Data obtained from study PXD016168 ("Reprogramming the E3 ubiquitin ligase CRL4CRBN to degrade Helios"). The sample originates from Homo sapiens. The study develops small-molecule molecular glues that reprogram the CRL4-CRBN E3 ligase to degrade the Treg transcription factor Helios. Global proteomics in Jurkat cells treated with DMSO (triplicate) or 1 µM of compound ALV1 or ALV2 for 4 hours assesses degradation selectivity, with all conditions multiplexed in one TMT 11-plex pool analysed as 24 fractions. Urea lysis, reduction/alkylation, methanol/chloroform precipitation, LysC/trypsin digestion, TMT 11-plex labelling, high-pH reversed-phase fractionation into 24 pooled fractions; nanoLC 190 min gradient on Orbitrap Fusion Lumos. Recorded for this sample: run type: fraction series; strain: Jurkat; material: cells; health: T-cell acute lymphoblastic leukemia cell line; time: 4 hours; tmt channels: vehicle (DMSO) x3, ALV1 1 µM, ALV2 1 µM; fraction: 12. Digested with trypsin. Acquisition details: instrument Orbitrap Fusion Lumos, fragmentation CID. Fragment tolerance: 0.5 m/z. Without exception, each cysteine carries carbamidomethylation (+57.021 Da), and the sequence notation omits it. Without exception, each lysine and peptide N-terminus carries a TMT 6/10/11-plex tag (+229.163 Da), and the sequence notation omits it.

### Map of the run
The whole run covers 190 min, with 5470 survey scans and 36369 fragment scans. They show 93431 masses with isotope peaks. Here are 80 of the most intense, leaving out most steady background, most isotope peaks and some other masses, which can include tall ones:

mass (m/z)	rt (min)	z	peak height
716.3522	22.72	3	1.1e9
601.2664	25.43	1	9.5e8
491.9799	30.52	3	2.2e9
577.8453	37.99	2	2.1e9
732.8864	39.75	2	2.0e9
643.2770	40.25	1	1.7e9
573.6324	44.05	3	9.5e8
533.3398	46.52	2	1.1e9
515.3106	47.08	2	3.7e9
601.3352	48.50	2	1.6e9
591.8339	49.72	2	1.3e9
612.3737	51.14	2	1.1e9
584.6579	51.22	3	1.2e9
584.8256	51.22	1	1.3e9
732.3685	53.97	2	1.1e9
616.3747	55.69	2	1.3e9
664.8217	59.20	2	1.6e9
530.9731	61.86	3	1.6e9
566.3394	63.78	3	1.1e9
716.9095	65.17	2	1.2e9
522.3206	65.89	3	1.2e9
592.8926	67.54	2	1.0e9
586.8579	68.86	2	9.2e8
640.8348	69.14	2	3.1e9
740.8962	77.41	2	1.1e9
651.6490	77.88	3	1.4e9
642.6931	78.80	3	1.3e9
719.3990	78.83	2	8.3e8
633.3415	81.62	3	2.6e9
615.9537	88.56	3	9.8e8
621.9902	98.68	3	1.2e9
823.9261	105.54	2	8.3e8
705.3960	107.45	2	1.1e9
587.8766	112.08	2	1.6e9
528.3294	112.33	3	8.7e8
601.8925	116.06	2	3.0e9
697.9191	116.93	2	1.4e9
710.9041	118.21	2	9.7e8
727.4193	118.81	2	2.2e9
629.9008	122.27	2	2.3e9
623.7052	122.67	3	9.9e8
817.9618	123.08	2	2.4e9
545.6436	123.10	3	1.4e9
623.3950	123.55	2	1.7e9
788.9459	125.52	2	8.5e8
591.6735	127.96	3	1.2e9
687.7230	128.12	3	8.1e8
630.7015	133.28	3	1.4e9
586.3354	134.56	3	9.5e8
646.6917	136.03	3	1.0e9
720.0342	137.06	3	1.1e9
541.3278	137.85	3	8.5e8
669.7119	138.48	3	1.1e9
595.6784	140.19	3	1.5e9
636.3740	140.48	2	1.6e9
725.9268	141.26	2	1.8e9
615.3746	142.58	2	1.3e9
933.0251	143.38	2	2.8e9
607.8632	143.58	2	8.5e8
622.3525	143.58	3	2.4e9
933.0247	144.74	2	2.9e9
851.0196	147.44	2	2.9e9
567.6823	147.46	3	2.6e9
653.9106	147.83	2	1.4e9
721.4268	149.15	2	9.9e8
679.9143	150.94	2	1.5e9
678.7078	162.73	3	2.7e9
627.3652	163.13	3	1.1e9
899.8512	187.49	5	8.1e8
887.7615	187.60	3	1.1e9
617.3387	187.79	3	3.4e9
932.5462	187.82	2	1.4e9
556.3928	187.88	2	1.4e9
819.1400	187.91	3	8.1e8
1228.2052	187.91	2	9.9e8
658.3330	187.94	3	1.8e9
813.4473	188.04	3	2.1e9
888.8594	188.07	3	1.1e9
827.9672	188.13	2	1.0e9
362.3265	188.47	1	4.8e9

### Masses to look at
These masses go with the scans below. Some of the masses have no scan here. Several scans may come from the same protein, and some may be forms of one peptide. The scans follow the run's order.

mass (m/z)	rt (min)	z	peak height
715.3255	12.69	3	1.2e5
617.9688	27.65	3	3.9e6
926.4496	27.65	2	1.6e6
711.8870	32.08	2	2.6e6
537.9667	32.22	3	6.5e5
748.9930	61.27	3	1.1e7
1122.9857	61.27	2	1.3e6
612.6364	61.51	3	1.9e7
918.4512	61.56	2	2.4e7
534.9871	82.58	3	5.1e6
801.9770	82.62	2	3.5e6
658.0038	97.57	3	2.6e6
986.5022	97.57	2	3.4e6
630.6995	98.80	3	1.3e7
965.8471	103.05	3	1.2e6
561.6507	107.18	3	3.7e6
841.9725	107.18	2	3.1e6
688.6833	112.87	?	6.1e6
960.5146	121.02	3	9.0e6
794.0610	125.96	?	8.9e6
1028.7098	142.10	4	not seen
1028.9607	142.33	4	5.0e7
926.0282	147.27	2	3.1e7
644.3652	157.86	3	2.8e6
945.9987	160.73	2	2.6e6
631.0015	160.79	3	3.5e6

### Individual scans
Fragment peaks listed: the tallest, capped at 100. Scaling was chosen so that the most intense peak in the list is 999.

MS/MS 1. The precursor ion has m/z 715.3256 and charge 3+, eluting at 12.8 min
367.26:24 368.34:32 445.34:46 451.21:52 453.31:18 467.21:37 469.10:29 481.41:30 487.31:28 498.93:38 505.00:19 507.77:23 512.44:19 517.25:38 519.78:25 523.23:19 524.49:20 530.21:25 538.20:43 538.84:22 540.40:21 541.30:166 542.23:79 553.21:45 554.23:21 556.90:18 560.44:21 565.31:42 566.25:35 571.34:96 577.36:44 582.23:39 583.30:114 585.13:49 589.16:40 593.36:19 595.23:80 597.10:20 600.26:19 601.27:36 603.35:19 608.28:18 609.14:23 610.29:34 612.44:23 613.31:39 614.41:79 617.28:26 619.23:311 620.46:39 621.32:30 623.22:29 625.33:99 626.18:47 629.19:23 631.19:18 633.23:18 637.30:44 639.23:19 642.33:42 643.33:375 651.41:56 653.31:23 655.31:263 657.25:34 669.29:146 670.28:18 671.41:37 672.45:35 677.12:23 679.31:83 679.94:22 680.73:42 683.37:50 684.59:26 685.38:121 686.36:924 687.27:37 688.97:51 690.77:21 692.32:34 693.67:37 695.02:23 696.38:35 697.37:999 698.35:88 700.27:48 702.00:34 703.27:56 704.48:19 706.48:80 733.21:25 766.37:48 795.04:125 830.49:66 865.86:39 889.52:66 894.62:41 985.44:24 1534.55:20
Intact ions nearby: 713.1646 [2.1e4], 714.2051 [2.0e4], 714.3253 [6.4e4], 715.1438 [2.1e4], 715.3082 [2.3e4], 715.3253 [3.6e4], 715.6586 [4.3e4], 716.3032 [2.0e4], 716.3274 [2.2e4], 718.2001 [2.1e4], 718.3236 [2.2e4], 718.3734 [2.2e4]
Suggested sequence: unknown

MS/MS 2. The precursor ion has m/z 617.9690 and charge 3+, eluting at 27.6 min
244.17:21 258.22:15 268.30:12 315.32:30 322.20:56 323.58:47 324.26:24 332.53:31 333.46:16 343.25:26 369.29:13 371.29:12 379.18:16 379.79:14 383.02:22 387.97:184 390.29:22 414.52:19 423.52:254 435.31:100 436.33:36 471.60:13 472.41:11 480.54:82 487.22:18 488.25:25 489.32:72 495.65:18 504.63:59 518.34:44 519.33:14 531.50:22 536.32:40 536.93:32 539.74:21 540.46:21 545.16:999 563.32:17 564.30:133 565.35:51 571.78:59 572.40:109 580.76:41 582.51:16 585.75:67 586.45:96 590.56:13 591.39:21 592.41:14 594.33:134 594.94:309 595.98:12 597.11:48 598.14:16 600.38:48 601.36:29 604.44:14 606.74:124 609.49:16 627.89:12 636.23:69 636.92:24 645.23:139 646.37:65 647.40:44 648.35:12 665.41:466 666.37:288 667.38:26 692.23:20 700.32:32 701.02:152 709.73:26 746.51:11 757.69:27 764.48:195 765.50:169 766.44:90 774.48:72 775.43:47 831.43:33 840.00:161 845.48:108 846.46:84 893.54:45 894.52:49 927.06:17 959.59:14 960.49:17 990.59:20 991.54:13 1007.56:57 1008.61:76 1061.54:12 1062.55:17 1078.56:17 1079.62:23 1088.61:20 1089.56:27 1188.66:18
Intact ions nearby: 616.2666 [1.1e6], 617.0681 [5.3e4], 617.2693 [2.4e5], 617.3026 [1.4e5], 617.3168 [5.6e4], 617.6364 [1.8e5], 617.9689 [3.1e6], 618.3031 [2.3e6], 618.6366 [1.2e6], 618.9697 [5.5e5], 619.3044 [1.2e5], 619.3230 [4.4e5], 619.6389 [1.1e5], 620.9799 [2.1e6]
Suggested sequence: CQQQANEVTEIM(ox)R - confident
Protein: Vesicle-associated membrane protein 5 (VAMP5, O95183)
Fragment assignments: 322.20 y2, 387.97 b4 2+, 390.29 b1, 423.52 b5 2+, 435.31 y3, 436.33 y3 13C, 480.54 b6 2+, 518.34 b2, 519.33 b2 13C, 539.74 y9 2+, 545.16 b7 2+, 564.30 y4, 565.35 y4 13C, 594.33 b8 2+, 645.23 b9 2+, 665.41 y5, 764.48 y6, 774.48 b4, 845.48 b5, 893.54 y7, 1007.56 y8, 1078.56 y9, 1088.61 b7

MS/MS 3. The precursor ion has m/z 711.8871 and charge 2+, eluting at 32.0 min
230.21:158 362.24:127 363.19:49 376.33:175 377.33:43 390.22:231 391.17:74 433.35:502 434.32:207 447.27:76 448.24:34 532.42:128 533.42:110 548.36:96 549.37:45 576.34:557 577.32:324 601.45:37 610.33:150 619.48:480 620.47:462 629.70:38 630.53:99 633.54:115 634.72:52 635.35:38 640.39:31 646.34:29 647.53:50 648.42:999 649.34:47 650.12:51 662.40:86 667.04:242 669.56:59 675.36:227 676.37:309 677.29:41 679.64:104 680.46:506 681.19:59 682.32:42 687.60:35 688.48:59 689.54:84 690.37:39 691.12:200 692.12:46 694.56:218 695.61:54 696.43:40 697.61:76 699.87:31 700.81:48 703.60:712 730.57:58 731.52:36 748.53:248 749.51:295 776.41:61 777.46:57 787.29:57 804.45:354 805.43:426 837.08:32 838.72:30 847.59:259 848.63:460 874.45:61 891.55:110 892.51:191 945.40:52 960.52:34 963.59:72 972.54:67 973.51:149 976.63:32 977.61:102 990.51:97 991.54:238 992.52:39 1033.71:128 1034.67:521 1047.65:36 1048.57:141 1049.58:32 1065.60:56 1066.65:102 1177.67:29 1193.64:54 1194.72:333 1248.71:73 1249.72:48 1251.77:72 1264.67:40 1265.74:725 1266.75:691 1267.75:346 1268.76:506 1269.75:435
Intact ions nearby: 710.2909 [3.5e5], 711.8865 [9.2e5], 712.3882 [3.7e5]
Suggested sequence: CGEVESVGK - confident
Protein: Importin-13 (IPO13, O94829)
Fragment assignments: 362.24 a1, 376.33 y1, 377.33 y1 13C, 390.22 b1, 391.17 b1 13C, 433.35 y2, 447.27 b2, 532.42 y3, 548.36 a3, 576.34 b3, 601.45 y4-H2O, 619.48 y4, 675.36 b4, 730.57 y5-H2O, 748.53 y5, 776.41 a5, 804.45 b5, 847.59 y6, 891.55 b6, 972.54 b7-H2O, 976.63 y7, 990.51 b7, 1033.71 y8, 1047.65 b8

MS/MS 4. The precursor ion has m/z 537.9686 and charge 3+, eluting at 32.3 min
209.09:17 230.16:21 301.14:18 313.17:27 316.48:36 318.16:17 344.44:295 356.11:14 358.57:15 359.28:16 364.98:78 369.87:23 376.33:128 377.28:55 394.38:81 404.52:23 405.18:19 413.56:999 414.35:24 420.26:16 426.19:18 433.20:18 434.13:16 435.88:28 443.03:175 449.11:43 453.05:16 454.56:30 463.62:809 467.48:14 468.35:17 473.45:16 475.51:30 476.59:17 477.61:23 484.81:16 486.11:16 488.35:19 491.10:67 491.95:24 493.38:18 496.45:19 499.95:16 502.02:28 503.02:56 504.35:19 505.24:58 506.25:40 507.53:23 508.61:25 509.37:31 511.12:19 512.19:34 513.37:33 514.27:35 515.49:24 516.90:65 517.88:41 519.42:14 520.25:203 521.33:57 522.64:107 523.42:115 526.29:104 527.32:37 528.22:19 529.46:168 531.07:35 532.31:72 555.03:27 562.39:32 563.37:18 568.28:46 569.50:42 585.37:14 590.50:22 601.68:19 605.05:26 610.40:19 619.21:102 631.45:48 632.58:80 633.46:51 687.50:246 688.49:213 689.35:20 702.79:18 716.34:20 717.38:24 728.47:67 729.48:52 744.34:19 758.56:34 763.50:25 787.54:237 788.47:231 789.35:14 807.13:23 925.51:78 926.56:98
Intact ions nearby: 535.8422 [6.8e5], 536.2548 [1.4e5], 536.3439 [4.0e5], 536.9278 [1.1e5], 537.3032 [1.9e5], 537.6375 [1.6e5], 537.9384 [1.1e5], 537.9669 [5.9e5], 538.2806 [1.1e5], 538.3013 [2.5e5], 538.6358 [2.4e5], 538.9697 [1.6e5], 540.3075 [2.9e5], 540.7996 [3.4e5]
Suggested sequence: FSHDAPPPGTK - confident
Protein: Chromatin-remodeling ATPase INO80 (INO80, Q9ULG1)
Fragment assignments: 376.33 y1, 394.38 b5 2+, 413.56 y6 2+, 443.03 b6 2+, 619.21 b10 2+, 631.45 y4, 716.34 b4, 728.47 y5, 787.54 b5

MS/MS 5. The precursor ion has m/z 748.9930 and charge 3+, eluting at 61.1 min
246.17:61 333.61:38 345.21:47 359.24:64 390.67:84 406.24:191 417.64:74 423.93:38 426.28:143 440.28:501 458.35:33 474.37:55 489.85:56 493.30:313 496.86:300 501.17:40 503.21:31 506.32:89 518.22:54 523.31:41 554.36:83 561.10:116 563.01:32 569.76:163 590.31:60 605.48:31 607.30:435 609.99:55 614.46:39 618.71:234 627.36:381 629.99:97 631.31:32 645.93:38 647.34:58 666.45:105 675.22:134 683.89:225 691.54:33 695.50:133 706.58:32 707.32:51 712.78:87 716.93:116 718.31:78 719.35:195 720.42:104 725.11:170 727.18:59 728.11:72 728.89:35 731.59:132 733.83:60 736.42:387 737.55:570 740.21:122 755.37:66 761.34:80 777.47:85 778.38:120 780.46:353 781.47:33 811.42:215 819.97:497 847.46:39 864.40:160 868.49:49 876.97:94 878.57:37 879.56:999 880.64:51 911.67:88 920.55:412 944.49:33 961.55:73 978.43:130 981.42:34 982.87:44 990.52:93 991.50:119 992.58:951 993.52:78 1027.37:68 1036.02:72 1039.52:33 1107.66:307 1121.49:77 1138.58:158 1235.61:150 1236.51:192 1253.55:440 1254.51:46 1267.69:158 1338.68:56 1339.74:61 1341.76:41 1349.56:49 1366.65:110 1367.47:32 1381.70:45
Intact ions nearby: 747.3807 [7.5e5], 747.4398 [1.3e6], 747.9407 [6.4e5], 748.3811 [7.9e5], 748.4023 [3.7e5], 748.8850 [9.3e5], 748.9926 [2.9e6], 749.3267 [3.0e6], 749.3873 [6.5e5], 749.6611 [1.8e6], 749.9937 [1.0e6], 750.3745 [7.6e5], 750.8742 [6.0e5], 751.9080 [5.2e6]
Suggested sequence: EFCNVIDCNQENSCAR - confident
Protein: MAP3K12-binding inhibitory protein 1 (MBIP, Q9NS73)
Fragment assignments: 246.17 y2, 359.24 b1, 406.24 y3, 440.28 b5 2+, 489.85 y8 2+, 493.30 y4, 496.86 b6 2+, 506.32 b2, 554.36 b7 2+, 569.76 y9 2+, 590.31 y5-NH3, 607.30 y5, 627.36 y10 2+, 666.45 b3, 683.89 y11 2+, 691.54 b9 2+, 719.35 y6-NH3, 720.42 y6-NH3 13C, 736.42 y6, 780.46 b4, 819.97 b11 2+, 847.46 y7-NH3, 864.40 y7, 876.97 b12 2+, 879.56 b5, 880.64 b5 13C, 911.67 b13-H2O 2+, 920.55 b13 2+, 978.43 y8, 991.50 b14-H2O 2+, 992.58 b6, 993.52 b6 13C, 1036.02 b15 2+, 1107.66 b7, 1121.49 y9-NH3, 1138.58 y9, 1236.51 y10-NH3, 1253.55 y10, 1254.51 y10 13C, 1267.69 b8, 1349.56 y11-NH3, 1366.65 y11, 1367.47 y11 13C, 1381.70 b9

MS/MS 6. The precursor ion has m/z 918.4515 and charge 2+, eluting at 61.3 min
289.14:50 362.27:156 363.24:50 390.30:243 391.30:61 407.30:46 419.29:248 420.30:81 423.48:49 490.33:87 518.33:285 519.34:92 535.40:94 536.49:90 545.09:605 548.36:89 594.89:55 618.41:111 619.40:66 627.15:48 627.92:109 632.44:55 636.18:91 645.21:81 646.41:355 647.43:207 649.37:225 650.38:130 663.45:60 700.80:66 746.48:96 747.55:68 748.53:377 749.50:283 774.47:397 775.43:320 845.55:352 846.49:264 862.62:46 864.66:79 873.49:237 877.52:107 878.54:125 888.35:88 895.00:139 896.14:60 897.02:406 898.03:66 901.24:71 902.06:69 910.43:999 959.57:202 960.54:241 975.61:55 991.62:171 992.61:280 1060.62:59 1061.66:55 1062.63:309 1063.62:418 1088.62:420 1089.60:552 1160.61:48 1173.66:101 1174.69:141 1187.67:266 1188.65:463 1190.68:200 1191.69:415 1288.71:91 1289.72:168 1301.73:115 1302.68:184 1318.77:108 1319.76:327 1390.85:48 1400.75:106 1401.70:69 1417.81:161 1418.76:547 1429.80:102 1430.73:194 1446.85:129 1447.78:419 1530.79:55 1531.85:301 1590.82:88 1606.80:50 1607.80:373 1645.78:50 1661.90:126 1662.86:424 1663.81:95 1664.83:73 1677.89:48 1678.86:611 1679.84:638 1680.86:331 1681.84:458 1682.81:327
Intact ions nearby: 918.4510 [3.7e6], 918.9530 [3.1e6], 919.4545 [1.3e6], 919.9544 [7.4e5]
Compared with scan 2, this peptide measures about 16.00 Da lighter. The peaks in common include scan 2's b1, b2, b4, b5 and b7. Moved by the same mass: scan 2's y3 to 419.29, y4 to 548.36, y5 to 649.37, y6 to 748.53, y7 to 877.52.
Suggested sequence: CQQQANEVTEIMR - confident
Protein: Vesicle-associated membrane protein 5 (VAMP5, O95183)
Fragment assignments: 289.14 y2-NH3, 362.27 a1, 390.30 b1, 391.30 b1 13C, 419.29 y3, 420.30 y3 13C, 490.33 a2, 518.33 b2, 519.34 b2 13C, 548.36 y4, 618.41 a3, 632.44 y5-NH3, 646.41 b3, 649.37 y5, 746.48 a4, 748.53 y6, 774.47 b4, 845.55 b5, 877.52 y7, 959.57 b6, 991.62 y8, 1060.62 a7, 1062.63 y9, 1088.62 b7, 1173.66 y10-NH3, 1187.67 b8, 1190.68 y10, 1288.71 b9, 1301.73 y11-NH3, 1318.77 y11, 1400.75 b10-NH3, 1401.70 b10-NH3 13C, 1417.81 b10, 1429.80 y12-NH3, 1446.85 y12, 1530.79 b11, 1661.90 b12

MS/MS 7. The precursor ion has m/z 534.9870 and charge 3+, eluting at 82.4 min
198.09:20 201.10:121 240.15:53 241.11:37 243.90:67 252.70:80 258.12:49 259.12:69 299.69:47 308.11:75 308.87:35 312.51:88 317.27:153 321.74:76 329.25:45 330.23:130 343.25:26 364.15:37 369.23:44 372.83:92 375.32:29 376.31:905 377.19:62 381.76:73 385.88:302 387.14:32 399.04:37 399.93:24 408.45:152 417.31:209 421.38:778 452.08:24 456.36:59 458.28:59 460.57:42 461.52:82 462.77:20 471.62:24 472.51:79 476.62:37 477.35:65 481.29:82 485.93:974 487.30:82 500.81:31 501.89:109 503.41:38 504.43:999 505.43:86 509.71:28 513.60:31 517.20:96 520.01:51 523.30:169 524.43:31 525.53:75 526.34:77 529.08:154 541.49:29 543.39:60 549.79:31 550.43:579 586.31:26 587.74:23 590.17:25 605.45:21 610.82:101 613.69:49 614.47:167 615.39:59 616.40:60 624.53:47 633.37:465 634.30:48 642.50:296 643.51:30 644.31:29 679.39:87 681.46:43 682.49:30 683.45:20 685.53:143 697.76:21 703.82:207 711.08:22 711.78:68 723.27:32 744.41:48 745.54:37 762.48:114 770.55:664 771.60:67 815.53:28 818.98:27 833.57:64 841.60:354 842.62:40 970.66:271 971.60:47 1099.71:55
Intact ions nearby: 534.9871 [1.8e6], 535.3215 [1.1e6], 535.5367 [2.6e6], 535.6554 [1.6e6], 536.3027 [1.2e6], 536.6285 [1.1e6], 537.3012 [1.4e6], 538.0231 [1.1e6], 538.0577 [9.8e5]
Suggested sequence: ILSVQAEEQK - confident
Protein: Myc proto-oncogene protein (MYC, P01106)
Fragment assignments: 252.70 y2 2+, 317.27 y3 2+, 343.25 b1, 376.31 y1, 377.19 y1 13C, 385.88 b5 2+, 408.45 y5-H2O 2+, 417.31 y5 2+, 421.38 b6 2+, 456.36 b2, 481.29 y6 2+, 485.93 b7 2+, 487.30 y2-NH3, 504.43 y2, 505.43 y2 13C, 529.08 prec-H2O 3+, 543.39 b3, 550.43 b8 2+, 614.47 b9 2+ or a4, 616.40 y3-NH3, 624.53 b4-H2O, 633.37 y3, 634.30 y3 13C, 642.50 b4, 643.51 b4 13C, 744.41 y4-H2O, 762.48 y4, 770.55 b5, 771.60 b5 13C, 833.57 y5, 841.60 b6, 842.62 b6 13C, 970.66 b7, 971.60 b7 13C, 1099.71 b8

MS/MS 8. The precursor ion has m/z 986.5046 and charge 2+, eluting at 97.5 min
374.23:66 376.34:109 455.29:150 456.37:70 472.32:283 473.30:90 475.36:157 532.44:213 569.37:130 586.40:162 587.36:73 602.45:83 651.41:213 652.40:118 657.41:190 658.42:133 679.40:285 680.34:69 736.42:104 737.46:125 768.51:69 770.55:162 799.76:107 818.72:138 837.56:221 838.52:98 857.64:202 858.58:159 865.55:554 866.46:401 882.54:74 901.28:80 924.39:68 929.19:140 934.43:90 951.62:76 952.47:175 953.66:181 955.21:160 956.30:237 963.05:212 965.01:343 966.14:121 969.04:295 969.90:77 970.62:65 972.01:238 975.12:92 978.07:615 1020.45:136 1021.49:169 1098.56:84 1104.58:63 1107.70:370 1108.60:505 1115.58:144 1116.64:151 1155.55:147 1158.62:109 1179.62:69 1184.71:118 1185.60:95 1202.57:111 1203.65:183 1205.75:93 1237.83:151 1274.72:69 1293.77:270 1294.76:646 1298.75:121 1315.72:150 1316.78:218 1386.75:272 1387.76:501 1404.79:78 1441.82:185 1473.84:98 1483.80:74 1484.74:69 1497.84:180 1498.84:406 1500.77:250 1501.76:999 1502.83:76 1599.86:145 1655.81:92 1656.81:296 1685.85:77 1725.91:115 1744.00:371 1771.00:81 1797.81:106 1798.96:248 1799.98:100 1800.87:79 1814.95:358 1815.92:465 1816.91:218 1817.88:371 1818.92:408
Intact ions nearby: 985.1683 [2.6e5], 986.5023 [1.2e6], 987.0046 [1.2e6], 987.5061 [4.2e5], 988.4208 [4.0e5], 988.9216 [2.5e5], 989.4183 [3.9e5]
Suggested sequence: SGTGFGESYSLANPSIR - confident
Protein: Chromatin-remodeling ATPase INO80 (INO80, Q9ULG1)
Fragment assignments: 374.23 b2, 455.29 y4-NH3, 472.32 y4, 473.30 y4 13C, 475.36 b3, 532.44 b4, 569.37 y5-NH3, 586.40 y5, 587.36 y5 13C, 651.41 a5, 657.41 y6, 679.40 b5, 680.34 b5 13C, 736.42 b6, 770.55 y7, 837.56 a7, 857.64 y8, 865.55 b7, 934.43 b8-H2O, 952.47 b8, 1107.70 y10, 1115.58 b9, 1202.57 b10, 1293.77 y12, 1315.72 b11, 1386.75 b12, 1483.80 b13-NH3, 1484.74 b13-NH3 13C, 1497.84 y14, 1500.77 b13, 1655.81 y16, 1797.81 b16

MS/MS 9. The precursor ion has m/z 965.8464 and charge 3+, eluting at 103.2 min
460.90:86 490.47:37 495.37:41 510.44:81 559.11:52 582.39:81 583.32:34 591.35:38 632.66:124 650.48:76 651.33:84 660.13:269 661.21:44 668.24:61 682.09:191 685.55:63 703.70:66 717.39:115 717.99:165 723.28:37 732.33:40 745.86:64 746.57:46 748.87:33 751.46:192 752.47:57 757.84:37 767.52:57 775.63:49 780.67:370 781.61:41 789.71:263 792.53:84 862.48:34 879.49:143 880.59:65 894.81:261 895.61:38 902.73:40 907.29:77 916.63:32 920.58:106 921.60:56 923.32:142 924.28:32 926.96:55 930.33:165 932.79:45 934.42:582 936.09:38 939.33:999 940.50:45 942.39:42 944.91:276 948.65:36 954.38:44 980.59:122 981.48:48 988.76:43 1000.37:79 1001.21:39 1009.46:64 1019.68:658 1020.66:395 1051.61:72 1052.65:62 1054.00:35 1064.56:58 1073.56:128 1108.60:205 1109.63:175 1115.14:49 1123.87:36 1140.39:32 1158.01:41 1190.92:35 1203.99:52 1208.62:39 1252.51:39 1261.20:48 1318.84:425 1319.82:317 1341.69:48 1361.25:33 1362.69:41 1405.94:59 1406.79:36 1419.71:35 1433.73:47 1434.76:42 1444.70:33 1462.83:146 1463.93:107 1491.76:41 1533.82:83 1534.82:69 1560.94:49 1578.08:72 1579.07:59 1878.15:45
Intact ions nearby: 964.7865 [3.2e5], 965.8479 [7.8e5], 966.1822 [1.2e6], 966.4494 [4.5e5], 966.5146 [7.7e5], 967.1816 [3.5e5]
Suggested sequence: QHSPIQVPM(ox)VAGSPLGATQTCNK - confident
Protein: Protein BANP (BANP, Q8N9N5)
Fragment assignments: 460.90 b6 2+, 490.47 y2, 495.37 b2, 510.44 b7 2+, 582.39 b3, 583.32 b3 13C, 632.66 b9 2+, 650.48 y3, 660.13 y10 2+, 682.09 b10 2+, 717.39 b11 2+, 751.46 y4, 752.47 y4 13C, 767.52 y13 2+, 780.67 b13-H2O 2+, 789.71 b13 2+, 792.53 b5, 862.48 y5-NH3, 879.49 y5, 880.59 y5 13C, 894.81 b15 2+, 920.58 b6, 921.60 b6 13C, 923.32 b16 2+, 939.33 y16 2+, 980.59 y6, 981.48 y6 13C, 988.76 y17 2+, 1019.68 b7, 1020.66 b7 13C, 1051.61 y7, 1073.56 b19 2+, 1108.60 y8, 1109.63 y8 13C, 1318.84 y10, 1319.82 y10 13C, 1462.83 y12, 1463.93 y12 13C, 1533.82 y13, 1534.82 y13 13C

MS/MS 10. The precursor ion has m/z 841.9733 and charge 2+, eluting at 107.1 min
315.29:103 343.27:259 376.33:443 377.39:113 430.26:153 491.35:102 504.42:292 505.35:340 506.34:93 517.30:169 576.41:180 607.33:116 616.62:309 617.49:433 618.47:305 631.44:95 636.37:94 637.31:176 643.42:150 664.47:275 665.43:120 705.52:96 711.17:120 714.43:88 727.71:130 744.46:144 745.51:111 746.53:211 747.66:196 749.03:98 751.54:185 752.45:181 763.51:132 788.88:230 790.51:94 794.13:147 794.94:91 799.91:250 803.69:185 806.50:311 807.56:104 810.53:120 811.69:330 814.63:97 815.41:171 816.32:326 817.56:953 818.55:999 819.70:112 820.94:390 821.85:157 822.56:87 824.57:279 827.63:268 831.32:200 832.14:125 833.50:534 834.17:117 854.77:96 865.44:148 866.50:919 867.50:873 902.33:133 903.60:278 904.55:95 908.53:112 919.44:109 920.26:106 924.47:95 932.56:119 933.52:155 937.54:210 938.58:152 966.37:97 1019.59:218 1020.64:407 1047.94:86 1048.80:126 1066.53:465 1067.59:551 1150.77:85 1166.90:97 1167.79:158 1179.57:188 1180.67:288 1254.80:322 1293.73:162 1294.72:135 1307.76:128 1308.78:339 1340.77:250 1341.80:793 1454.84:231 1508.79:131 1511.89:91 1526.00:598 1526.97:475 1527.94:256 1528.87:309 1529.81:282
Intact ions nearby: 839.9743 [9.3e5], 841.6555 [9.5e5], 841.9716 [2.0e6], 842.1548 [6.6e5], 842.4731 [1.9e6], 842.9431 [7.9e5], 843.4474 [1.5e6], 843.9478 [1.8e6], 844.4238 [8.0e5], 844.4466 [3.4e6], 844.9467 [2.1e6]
Suggested sequence: LSSFSDAEIQK - confident
Protein: Carbohydrate sulfotransferase 10 (CHST10, O43529)
Fragment assignments: 315.29 a1, 343.27 b1, 376.33 y1, 377.39 y1 13C, 430.26 b2, 504.42 y2, 517.30 b3, 617.49 y3, 636.37 a4, 664.47 b4, 665.43 b4 13C, 746.53 y4, 751.54 b5, 817.56 y5, 866.50 b6, 919.44 b7-H2O, 932.56 y6, 937.54 b7, 938.58 b7 13C, 1019.59 y7, 1066.53 b8, 1179.57 b9, 1307.76 b10, 1340.77 y10

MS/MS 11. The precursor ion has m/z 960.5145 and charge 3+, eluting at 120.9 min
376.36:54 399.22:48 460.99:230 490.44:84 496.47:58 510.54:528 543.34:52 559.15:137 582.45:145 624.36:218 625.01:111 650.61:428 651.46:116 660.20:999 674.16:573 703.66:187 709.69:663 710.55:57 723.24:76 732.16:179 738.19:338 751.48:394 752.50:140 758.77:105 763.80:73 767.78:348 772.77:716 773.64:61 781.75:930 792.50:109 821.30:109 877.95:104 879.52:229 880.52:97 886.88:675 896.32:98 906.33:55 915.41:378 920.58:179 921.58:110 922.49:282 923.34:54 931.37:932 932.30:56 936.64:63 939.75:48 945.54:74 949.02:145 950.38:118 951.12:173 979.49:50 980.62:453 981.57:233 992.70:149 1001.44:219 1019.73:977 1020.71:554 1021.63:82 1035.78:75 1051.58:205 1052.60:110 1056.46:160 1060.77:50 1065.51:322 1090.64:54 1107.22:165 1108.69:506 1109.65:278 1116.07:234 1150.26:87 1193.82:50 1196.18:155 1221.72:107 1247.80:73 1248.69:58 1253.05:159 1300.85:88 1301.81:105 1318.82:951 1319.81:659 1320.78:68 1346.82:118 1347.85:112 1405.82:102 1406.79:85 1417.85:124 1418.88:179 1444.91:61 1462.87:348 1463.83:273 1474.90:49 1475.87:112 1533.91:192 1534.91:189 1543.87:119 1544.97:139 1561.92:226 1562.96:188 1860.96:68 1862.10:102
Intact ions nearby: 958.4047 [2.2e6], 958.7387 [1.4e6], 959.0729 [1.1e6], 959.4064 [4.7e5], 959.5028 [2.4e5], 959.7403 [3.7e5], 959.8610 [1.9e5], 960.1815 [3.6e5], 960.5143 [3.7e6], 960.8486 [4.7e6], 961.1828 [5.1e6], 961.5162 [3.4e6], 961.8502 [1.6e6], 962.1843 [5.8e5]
Compared with scan 9, the neutral mass is about 16.00 Da lighter. Shared peaks include scan 9's y6, y7, y8, y10, y10 2+, y12, y13 and y13 2+. Moved by the same mass, divided by the ion's charge: scan 9's b9 2+ to 624.36, b10 2+ to 674.16, b11 2+ to 709.69, b13 2+ to 781.75, b15 2+ to 886.88.
Suggested sequence: QHSPIQVPMVAGSPLGATQTCNK - fairly confident
Protein: Protein BANP (BANP, Q8N9N5)
Fragment assignments: 376.36 y1, 460.99 b6 2+, 490.44 y2, 510.54 b7 2+, 559.15 b8 2+, 582.45 b3, 624.36 b9 2+, 650.61 y3, 651.46 y3 13C, 660.20 y10 2+, 674.16 b10 2+, 703.66 y11 2+, 709.69 b11 2+, 732.16 y12 2+, 738.19 b12 2+, 751.48 y4, 752.50 y4 13C, 767.78 y13 2+, 772.77 b13-H2O 2+, 781.75 b13 2+, 792.50 b5, 821.30 b14-H2O 2+, 879.52 y5, 880.52 y5 13C, 886.88 b15 2+, 906.33 b16-H2O 2+, 915.41 b16 2+, 920.58 b6, 921.58 b6 13C, 931.37 y16 2+, 980.62 y6, 981.57 y6 13C, 1001.44 b18 2+, 1019.73 b7, 1020.71 b7 13C, 1035.78 y18-H2O 2+, 1051.58 y7, 1052.60 y7 13C, 1065.51 b19 2+, 1090.64 y8-H2O, 1108.69 y8, 1109.65 y8 13C, 1116.07 b20 2+, 1221.72 y9, 1247.80 b9, 1248.69 b9 13C, 1253.05 b22 2+ or y22-H2O 2+, 1300.85 y10-H2O, 1301.81 y10-NH3, 1318.82 y10, 1319.81 y10 13C, 1346.82 b10, 1347.85 b10 13C, 1405.82 y11, 1406.79 y11 13C, 1417.85 b11, 1444.91 y12-H2O, 1462.87 y12, 1463.83 y12 13C, 1474.90 b12, 1533.91 y13, 1534.91 y13 13C, 1561.92 b13, 1562.96 b13 13C, 1860.96 y16

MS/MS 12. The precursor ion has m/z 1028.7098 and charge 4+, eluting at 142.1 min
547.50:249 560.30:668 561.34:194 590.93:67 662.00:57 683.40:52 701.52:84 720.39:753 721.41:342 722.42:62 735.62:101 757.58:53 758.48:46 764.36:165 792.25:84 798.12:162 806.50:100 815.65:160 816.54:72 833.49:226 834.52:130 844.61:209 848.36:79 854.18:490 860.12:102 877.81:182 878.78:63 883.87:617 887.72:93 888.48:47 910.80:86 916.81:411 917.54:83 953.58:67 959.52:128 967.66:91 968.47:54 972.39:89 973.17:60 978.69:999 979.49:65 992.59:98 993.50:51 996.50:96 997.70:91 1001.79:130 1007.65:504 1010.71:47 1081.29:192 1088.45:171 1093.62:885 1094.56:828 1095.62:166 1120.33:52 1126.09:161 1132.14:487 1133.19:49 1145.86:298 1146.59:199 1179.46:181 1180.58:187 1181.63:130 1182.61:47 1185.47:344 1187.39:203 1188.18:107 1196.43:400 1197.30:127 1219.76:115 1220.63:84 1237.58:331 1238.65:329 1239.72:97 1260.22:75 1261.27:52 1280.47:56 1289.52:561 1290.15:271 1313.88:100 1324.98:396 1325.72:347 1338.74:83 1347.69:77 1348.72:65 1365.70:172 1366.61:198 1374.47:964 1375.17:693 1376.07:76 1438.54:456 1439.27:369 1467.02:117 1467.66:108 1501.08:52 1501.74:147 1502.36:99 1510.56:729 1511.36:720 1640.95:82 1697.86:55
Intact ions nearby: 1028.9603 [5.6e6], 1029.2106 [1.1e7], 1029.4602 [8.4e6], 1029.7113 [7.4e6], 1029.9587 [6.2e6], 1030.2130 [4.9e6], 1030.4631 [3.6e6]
Suggested sequence: EPVTTPCGHNFCGSCLNETWAVQGSPYLCPQCR - confident
Protein: E3 ubiquitin/ISG15 ligase TRIM25 (TRIM25, Q14258)
Fragment assignments: 547.50 y8 2+, 560.30 y4, 561.34 y4 13C, 590.93 y9 2+, 662.00 b10 2+, 683.40 y11 2+, 720.39 y5, 721.41 y5 13C, 735.62 b11 2+, 757.58 b5, 815.65 b12 2+, 833.49 y6, 834.52 y6 13C, 887.72 b14 2+, 967.66 b15 2+ or y16-H2O 2+, 996.50 y7, 1081.29 b17 2+ or y18-H2O 2+, 1093.62 y8, 1145.86 b18 2+, 1180.58 y9, 1181.63 y9 13C, 1196.43 b19 2+, 1219.76 y31 3+ or y10-H2O, 1237.58 y10, 1289.52 b20 2+, 1324.98 b21 2+, 1347.69 y11-H2O, 1348.72 y11-H2O 13C, 1365.70 y11, 1374.47 b22 2+, 1438.54 b23 2+, 1467.02 b24 2+, 1510.56 b25 2+

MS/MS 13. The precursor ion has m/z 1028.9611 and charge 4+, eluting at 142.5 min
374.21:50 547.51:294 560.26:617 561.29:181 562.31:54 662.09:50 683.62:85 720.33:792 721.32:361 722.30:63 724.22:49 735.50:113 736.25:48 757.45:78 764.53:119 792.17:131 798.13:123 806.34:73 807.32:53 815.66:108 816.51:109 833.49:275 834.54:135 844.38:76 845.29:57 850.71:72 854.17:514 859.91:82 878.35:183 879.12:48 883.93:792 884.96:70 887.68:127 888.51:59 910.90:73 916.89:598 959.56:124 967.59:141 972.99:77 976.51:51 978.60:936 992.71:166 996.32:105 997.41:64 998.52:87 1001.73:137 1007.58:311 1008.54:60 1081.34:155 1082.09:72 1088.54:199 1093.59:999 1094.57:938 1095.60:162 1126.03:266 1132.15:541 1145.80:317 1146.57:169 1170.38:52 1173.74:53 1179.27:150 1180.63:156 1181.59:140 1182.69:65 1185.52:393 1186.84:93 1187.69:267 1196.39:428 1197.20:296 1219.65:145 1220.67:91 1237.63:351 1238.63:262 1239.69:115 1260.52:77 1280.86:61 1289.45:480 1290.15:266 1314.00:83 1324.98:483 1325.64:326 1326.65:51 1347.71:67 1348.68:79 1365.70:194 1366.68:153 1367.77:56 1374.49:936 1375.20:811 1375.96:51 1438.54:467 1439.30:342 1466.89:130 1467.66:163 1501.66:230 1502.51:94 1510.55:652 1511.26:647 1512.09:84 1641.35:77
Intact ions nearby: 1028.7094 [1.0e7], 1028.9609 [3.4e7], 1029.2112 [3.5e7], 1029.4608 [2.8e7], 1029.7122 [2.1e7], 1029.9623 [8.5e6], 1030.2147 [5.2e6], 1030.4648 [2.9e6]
Suggested sequence: EPVTTPCGHN(deam)FCGSCLNETWAVQGSPYLCPQCR - tentative; or EPVTTPCGHNFCGSCLN(deam)ETWAVQGSPYLCPQCR - doubtful; or EPVTTPCGHNFCGSCLNETWAVQGSPYLCPQCR as its M+1 isotope - doubtful
Either deamidation, or the instrument picked a heavier isotope.
Protein: E3 ubiquitin/ISG15 ligase TRIM25 (TRIM25, Q14258)
Fragment assignments for the first candidate: 547.51 y8 2+, 560.26 y4, 561.29 y4 13C, 683.62 y11 2+, 720.33 y5, 721.32 y5 13C, 757.45 b5, 833.49 y6, 834.54 y6 13C, 844.38 b13 2+, 976.51 y16 2+, 996.32 y7, 997.41 y7 13C, 1093.59 y8, 1145.80 b18 2+, 1170.38 y19 2+, 1180.63 y9, 1181.59 y9 13C, 1187.69 b19-H2O 2+, 1196.39 b19 2+, 1219.65 y10-H2O, 1220.67 y10-H2O 13C, 1237.63 y10, 1238.63 y10 13C, 1289.45 b20 2+, 1324.98 b21 2+, 1347.71 y11-H2O, 1348.68 y11-NH3, 1365.70 y11, 1366.68 y11 13C, 1374.49 b22 2+, 1438.54 b23 2+, 1501.66 b25-H2O 2+, 1510.55 b25 2+

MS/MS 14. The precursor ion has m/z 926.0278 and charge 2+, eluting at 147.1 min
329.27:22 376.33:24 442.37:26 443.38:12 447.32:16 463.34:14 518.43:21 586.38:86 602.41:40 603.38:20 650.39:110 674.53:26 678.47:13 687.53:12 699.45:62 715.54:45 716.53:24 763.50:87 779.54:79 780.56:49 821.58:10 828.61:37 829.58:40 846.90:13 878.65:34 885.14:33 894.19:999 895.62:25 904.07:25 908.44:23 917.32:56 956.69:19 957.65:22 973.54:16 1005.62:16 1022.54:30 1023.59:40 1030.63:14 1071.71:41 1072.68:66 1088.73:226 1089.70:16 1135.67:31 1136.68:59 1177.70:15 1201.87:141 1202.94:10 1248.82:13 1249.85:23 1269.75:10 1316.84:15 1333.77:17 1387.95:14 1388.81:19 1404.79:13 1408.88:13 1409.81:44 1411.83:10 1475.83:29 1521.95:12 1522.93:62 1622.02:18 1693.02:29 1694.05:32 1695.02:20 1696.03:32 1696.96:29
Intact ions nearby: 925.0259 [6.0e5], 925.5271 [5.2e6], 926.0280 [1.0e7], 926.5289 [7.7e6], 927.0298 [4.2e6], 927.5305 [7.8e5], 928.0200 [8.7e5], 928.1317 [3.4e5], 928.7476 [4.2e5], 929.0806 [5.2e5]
Suggested sequence: VLCIIQDTTNSK as its M+1 isotope - fairly confident
Protein: Ubiquitin carboxyl-terminal hydrolase 47 (USP47, Q96K76)
Fragment assignments: 329.27 b1, 376.33 y1, 442.37 b2, 463.34 y2, 602.41 b3, 603.38 b3 13C, 678.47 y4, 715.54 b4, 716.53 b4 13C, 779.54 y5, 780.56 y5 13C, 828.61 b5, 956.69 b6, 1022.54 y7, 1071.71 b7, 1135.67 y8

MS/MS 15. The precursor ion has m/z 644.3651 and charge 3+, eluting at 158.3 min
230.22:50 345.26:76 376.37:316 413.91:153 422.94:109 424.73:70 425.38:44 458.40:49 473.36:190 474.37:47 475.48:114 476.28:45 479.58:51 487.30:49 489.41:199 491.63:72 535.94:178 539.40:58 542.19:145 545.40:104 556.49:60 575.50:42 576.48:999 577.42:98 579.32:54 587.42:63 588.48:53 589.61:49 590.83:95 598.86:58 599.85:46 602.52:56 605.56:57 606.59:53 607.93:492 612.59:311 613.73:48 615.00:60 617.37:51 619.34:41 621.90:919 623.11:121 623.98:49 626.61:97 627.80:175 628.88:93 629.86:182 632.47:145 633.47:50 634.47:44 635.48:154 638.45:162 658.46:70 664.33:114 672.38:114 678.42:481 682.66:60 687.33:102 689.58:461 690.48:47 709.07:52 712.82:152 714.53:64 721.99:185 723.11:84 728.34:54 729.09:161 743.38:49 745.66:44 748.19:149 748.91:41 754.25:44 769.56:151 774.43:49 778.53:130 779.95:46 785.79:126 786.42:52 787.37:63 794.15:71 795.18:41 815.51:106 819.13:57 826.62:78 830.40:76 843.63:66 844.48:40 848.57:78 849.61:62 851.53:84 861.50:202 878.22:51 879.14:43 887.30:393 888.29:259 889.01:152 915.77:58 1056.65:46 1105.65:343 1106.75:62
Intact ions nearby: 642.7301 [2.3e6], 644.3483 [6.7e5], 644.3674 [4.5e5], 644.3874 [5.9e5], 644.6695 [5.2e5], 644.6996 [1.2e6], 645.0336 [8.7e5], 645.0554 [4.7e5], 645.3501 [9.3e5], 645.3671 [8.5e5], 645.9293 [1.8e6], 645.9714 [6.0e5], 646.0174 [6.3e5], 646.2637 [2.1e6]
Suggested sequence: QETWSPFHISLK - confident
Protein: Chromatin-remodeling ATPase INO80 (INO80, Q9ULG1)
Fragment assignments: 376.37 y1, 413.91 y5 2+, 487.30 b2, 489.41 y2, 535.94 y7 2+, 576.48 y3, 577.42 y3 13C, 621.90 b8 2+, 638.45 prec-H2O 3+, 672.38 y9 2+, 678.42 b9 2+, 689.58 y4, 690.48 y4 13C, 721.99 b10 2+, 769.56 b11-H2O 2+, 774.43 b4, 778.53 b11 2+ or y11-H2O 2+, 826.62 y5, 861.50 b5, 1105.65 b7, 1106.75 b7 13C

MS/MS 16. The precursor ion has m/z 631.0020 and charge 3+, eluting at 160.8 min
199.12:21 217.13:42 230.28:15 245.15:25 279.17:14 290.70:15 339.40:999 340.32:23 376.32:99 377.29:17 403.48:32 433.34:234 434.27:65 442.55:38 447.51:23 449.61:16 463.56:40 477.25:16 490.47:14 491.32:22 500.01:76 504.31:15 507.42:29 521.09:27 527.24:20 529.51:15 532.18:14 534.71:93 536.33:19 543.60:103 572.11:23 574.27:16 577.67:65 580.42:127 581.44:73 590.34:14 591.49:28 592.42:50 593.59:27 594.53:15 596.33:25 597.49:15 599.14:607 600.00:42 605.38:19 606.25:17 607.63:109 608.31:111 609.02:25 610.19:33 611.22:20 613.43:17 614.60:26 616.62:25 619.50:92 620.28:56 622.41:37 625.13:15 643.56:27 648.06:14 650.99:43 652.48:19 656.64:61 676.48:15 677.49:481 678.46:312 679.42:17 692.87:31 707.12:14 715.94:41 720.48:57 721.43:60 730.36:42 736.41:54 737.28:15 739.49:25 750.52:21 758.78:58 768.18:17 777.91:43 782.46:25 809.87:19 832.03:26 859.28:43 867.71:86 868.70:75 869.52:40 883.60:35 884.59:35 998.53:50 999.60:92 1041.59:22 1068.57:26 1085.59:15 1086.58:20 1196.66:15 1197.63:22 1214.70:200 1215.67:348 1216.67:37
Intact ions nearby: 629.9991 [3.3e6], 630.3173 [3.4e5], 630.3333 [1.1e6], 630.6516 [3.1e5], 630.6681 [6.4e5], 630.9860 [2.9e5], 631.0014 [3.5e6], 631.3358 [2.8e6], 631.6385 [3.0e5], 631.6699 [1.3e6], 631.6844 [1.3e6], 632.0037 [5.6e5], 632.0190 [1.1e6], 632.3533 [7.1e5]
Suggested sequence: LTFEYDSEPFGK - confident
Protein: Cryptochrome-2 (CRY2, Q49AN0)
Fragment assignments: 339.40 y4 2+, 376.32 y1, 377.29 y1 13C, 433.34 y2, 434.27 y2 13C, 534.71 b7-H2O 2+ or b7-NH3 2+, 543.60 b7 2+, 580.42 y3, 591.49 b3, 599.14 b8-H2O 2+, 607.63 b8 2+, 650.99 y9 2+, 677.49 y4, 720.48 b4, 883.60 b5, 998.53 b6, 1085.59 b7, 1214.70 b8

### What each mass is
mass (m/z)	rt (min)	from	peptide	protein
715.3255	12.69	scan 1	unknown	-
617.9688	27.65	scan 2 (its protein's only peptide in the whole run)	CQQQANEVTEIM(ox)R	VAMP5 (rests on one peptide)
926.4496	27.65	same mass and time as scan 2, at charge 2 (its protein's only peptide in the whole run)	CQQQANEVTEIM(ox)R	VAMP5 (rests on one peptide)
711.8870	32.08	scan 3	CGEVESVGK	IPO13
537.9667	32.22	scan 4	FSHDAPPPGTK	INO80
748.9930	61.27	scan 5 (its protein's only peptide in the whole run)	EFCNVIDCNQENSCAR	MBIP (rests on one peptide)
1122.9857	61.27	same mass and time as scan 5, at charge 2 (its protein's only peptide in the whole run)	EFCNVIDCNQENSCAR	MBIP (rests on one peptide)
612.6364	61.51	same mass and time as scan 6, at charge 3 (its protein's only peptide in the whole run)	CQQQANEVTEIMR	VAMP5 (rests on one peptide)
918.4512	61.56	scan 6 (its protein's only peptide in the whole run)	CQQQANEVTEIMR	VAMP5 (rests on one peptide)
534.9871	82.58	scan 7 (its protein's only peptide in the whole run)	ILSVQAEEQK	MYC (rests on one peptide)
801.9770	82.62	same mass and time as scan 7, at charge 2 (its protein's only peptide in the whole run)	ILSVQAEEQK	MYC (rests on one peptide)
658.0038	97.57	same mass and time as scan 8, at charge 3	SGTGFGESYSLANPSIR	INO80
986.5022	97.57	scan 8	SGTGFGESYSLANPSIR	INO80
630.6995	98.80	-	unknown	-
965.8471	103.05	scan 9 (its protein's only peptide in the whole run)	QHSPIQVPM(ox)VAGSPLGATQTCNK	BANP (rests on one peptide)
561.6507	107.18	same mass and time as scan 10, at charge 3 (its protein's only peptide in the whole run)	LSSFSDAEIQK	CHST10 (rests on one peptide)
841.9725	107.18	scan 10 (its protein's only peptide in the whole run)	LSSFSDAEIQK	CHST10 (rests on one peptide)
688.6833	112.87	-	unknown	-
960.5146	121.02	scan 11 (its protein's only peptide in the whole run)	QHSPIQVPMVAGSPLGATQTCNK	BANP (rests on one peptide)
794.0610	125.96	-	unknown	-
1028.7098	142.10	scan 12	EPVTTPCGHNFCGSCLNETWAVQGSPYLCPQCR	TRIM25
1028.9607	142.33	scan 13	EPVTTPCGHN(deam)FCGSCLNETWAVQGSPYLCPQCR (uncertain)	TRIM25
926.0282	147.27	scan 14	VLCIIQDTTNSK as its M+1 isotope	USP47
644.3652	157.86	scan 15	QETWSPFHISLK	INO80
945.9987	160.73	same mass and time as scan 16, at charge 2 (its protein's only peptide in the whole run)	LTFEYDSEPFGK	CRY2 (rests on one peptide)
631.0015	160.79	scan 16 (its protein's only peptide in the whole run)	LTFEYDSEPFGK	CRY2 (rests on one peptide)

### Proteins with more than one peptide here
- Scans 4, 8 and 15: 3 peptides of Chromatin-remodeling ATPase INO80 (INO80, Q9ULG1). These scans cover residues 254-264, 487-503 and 825-836 of its 1556 residues.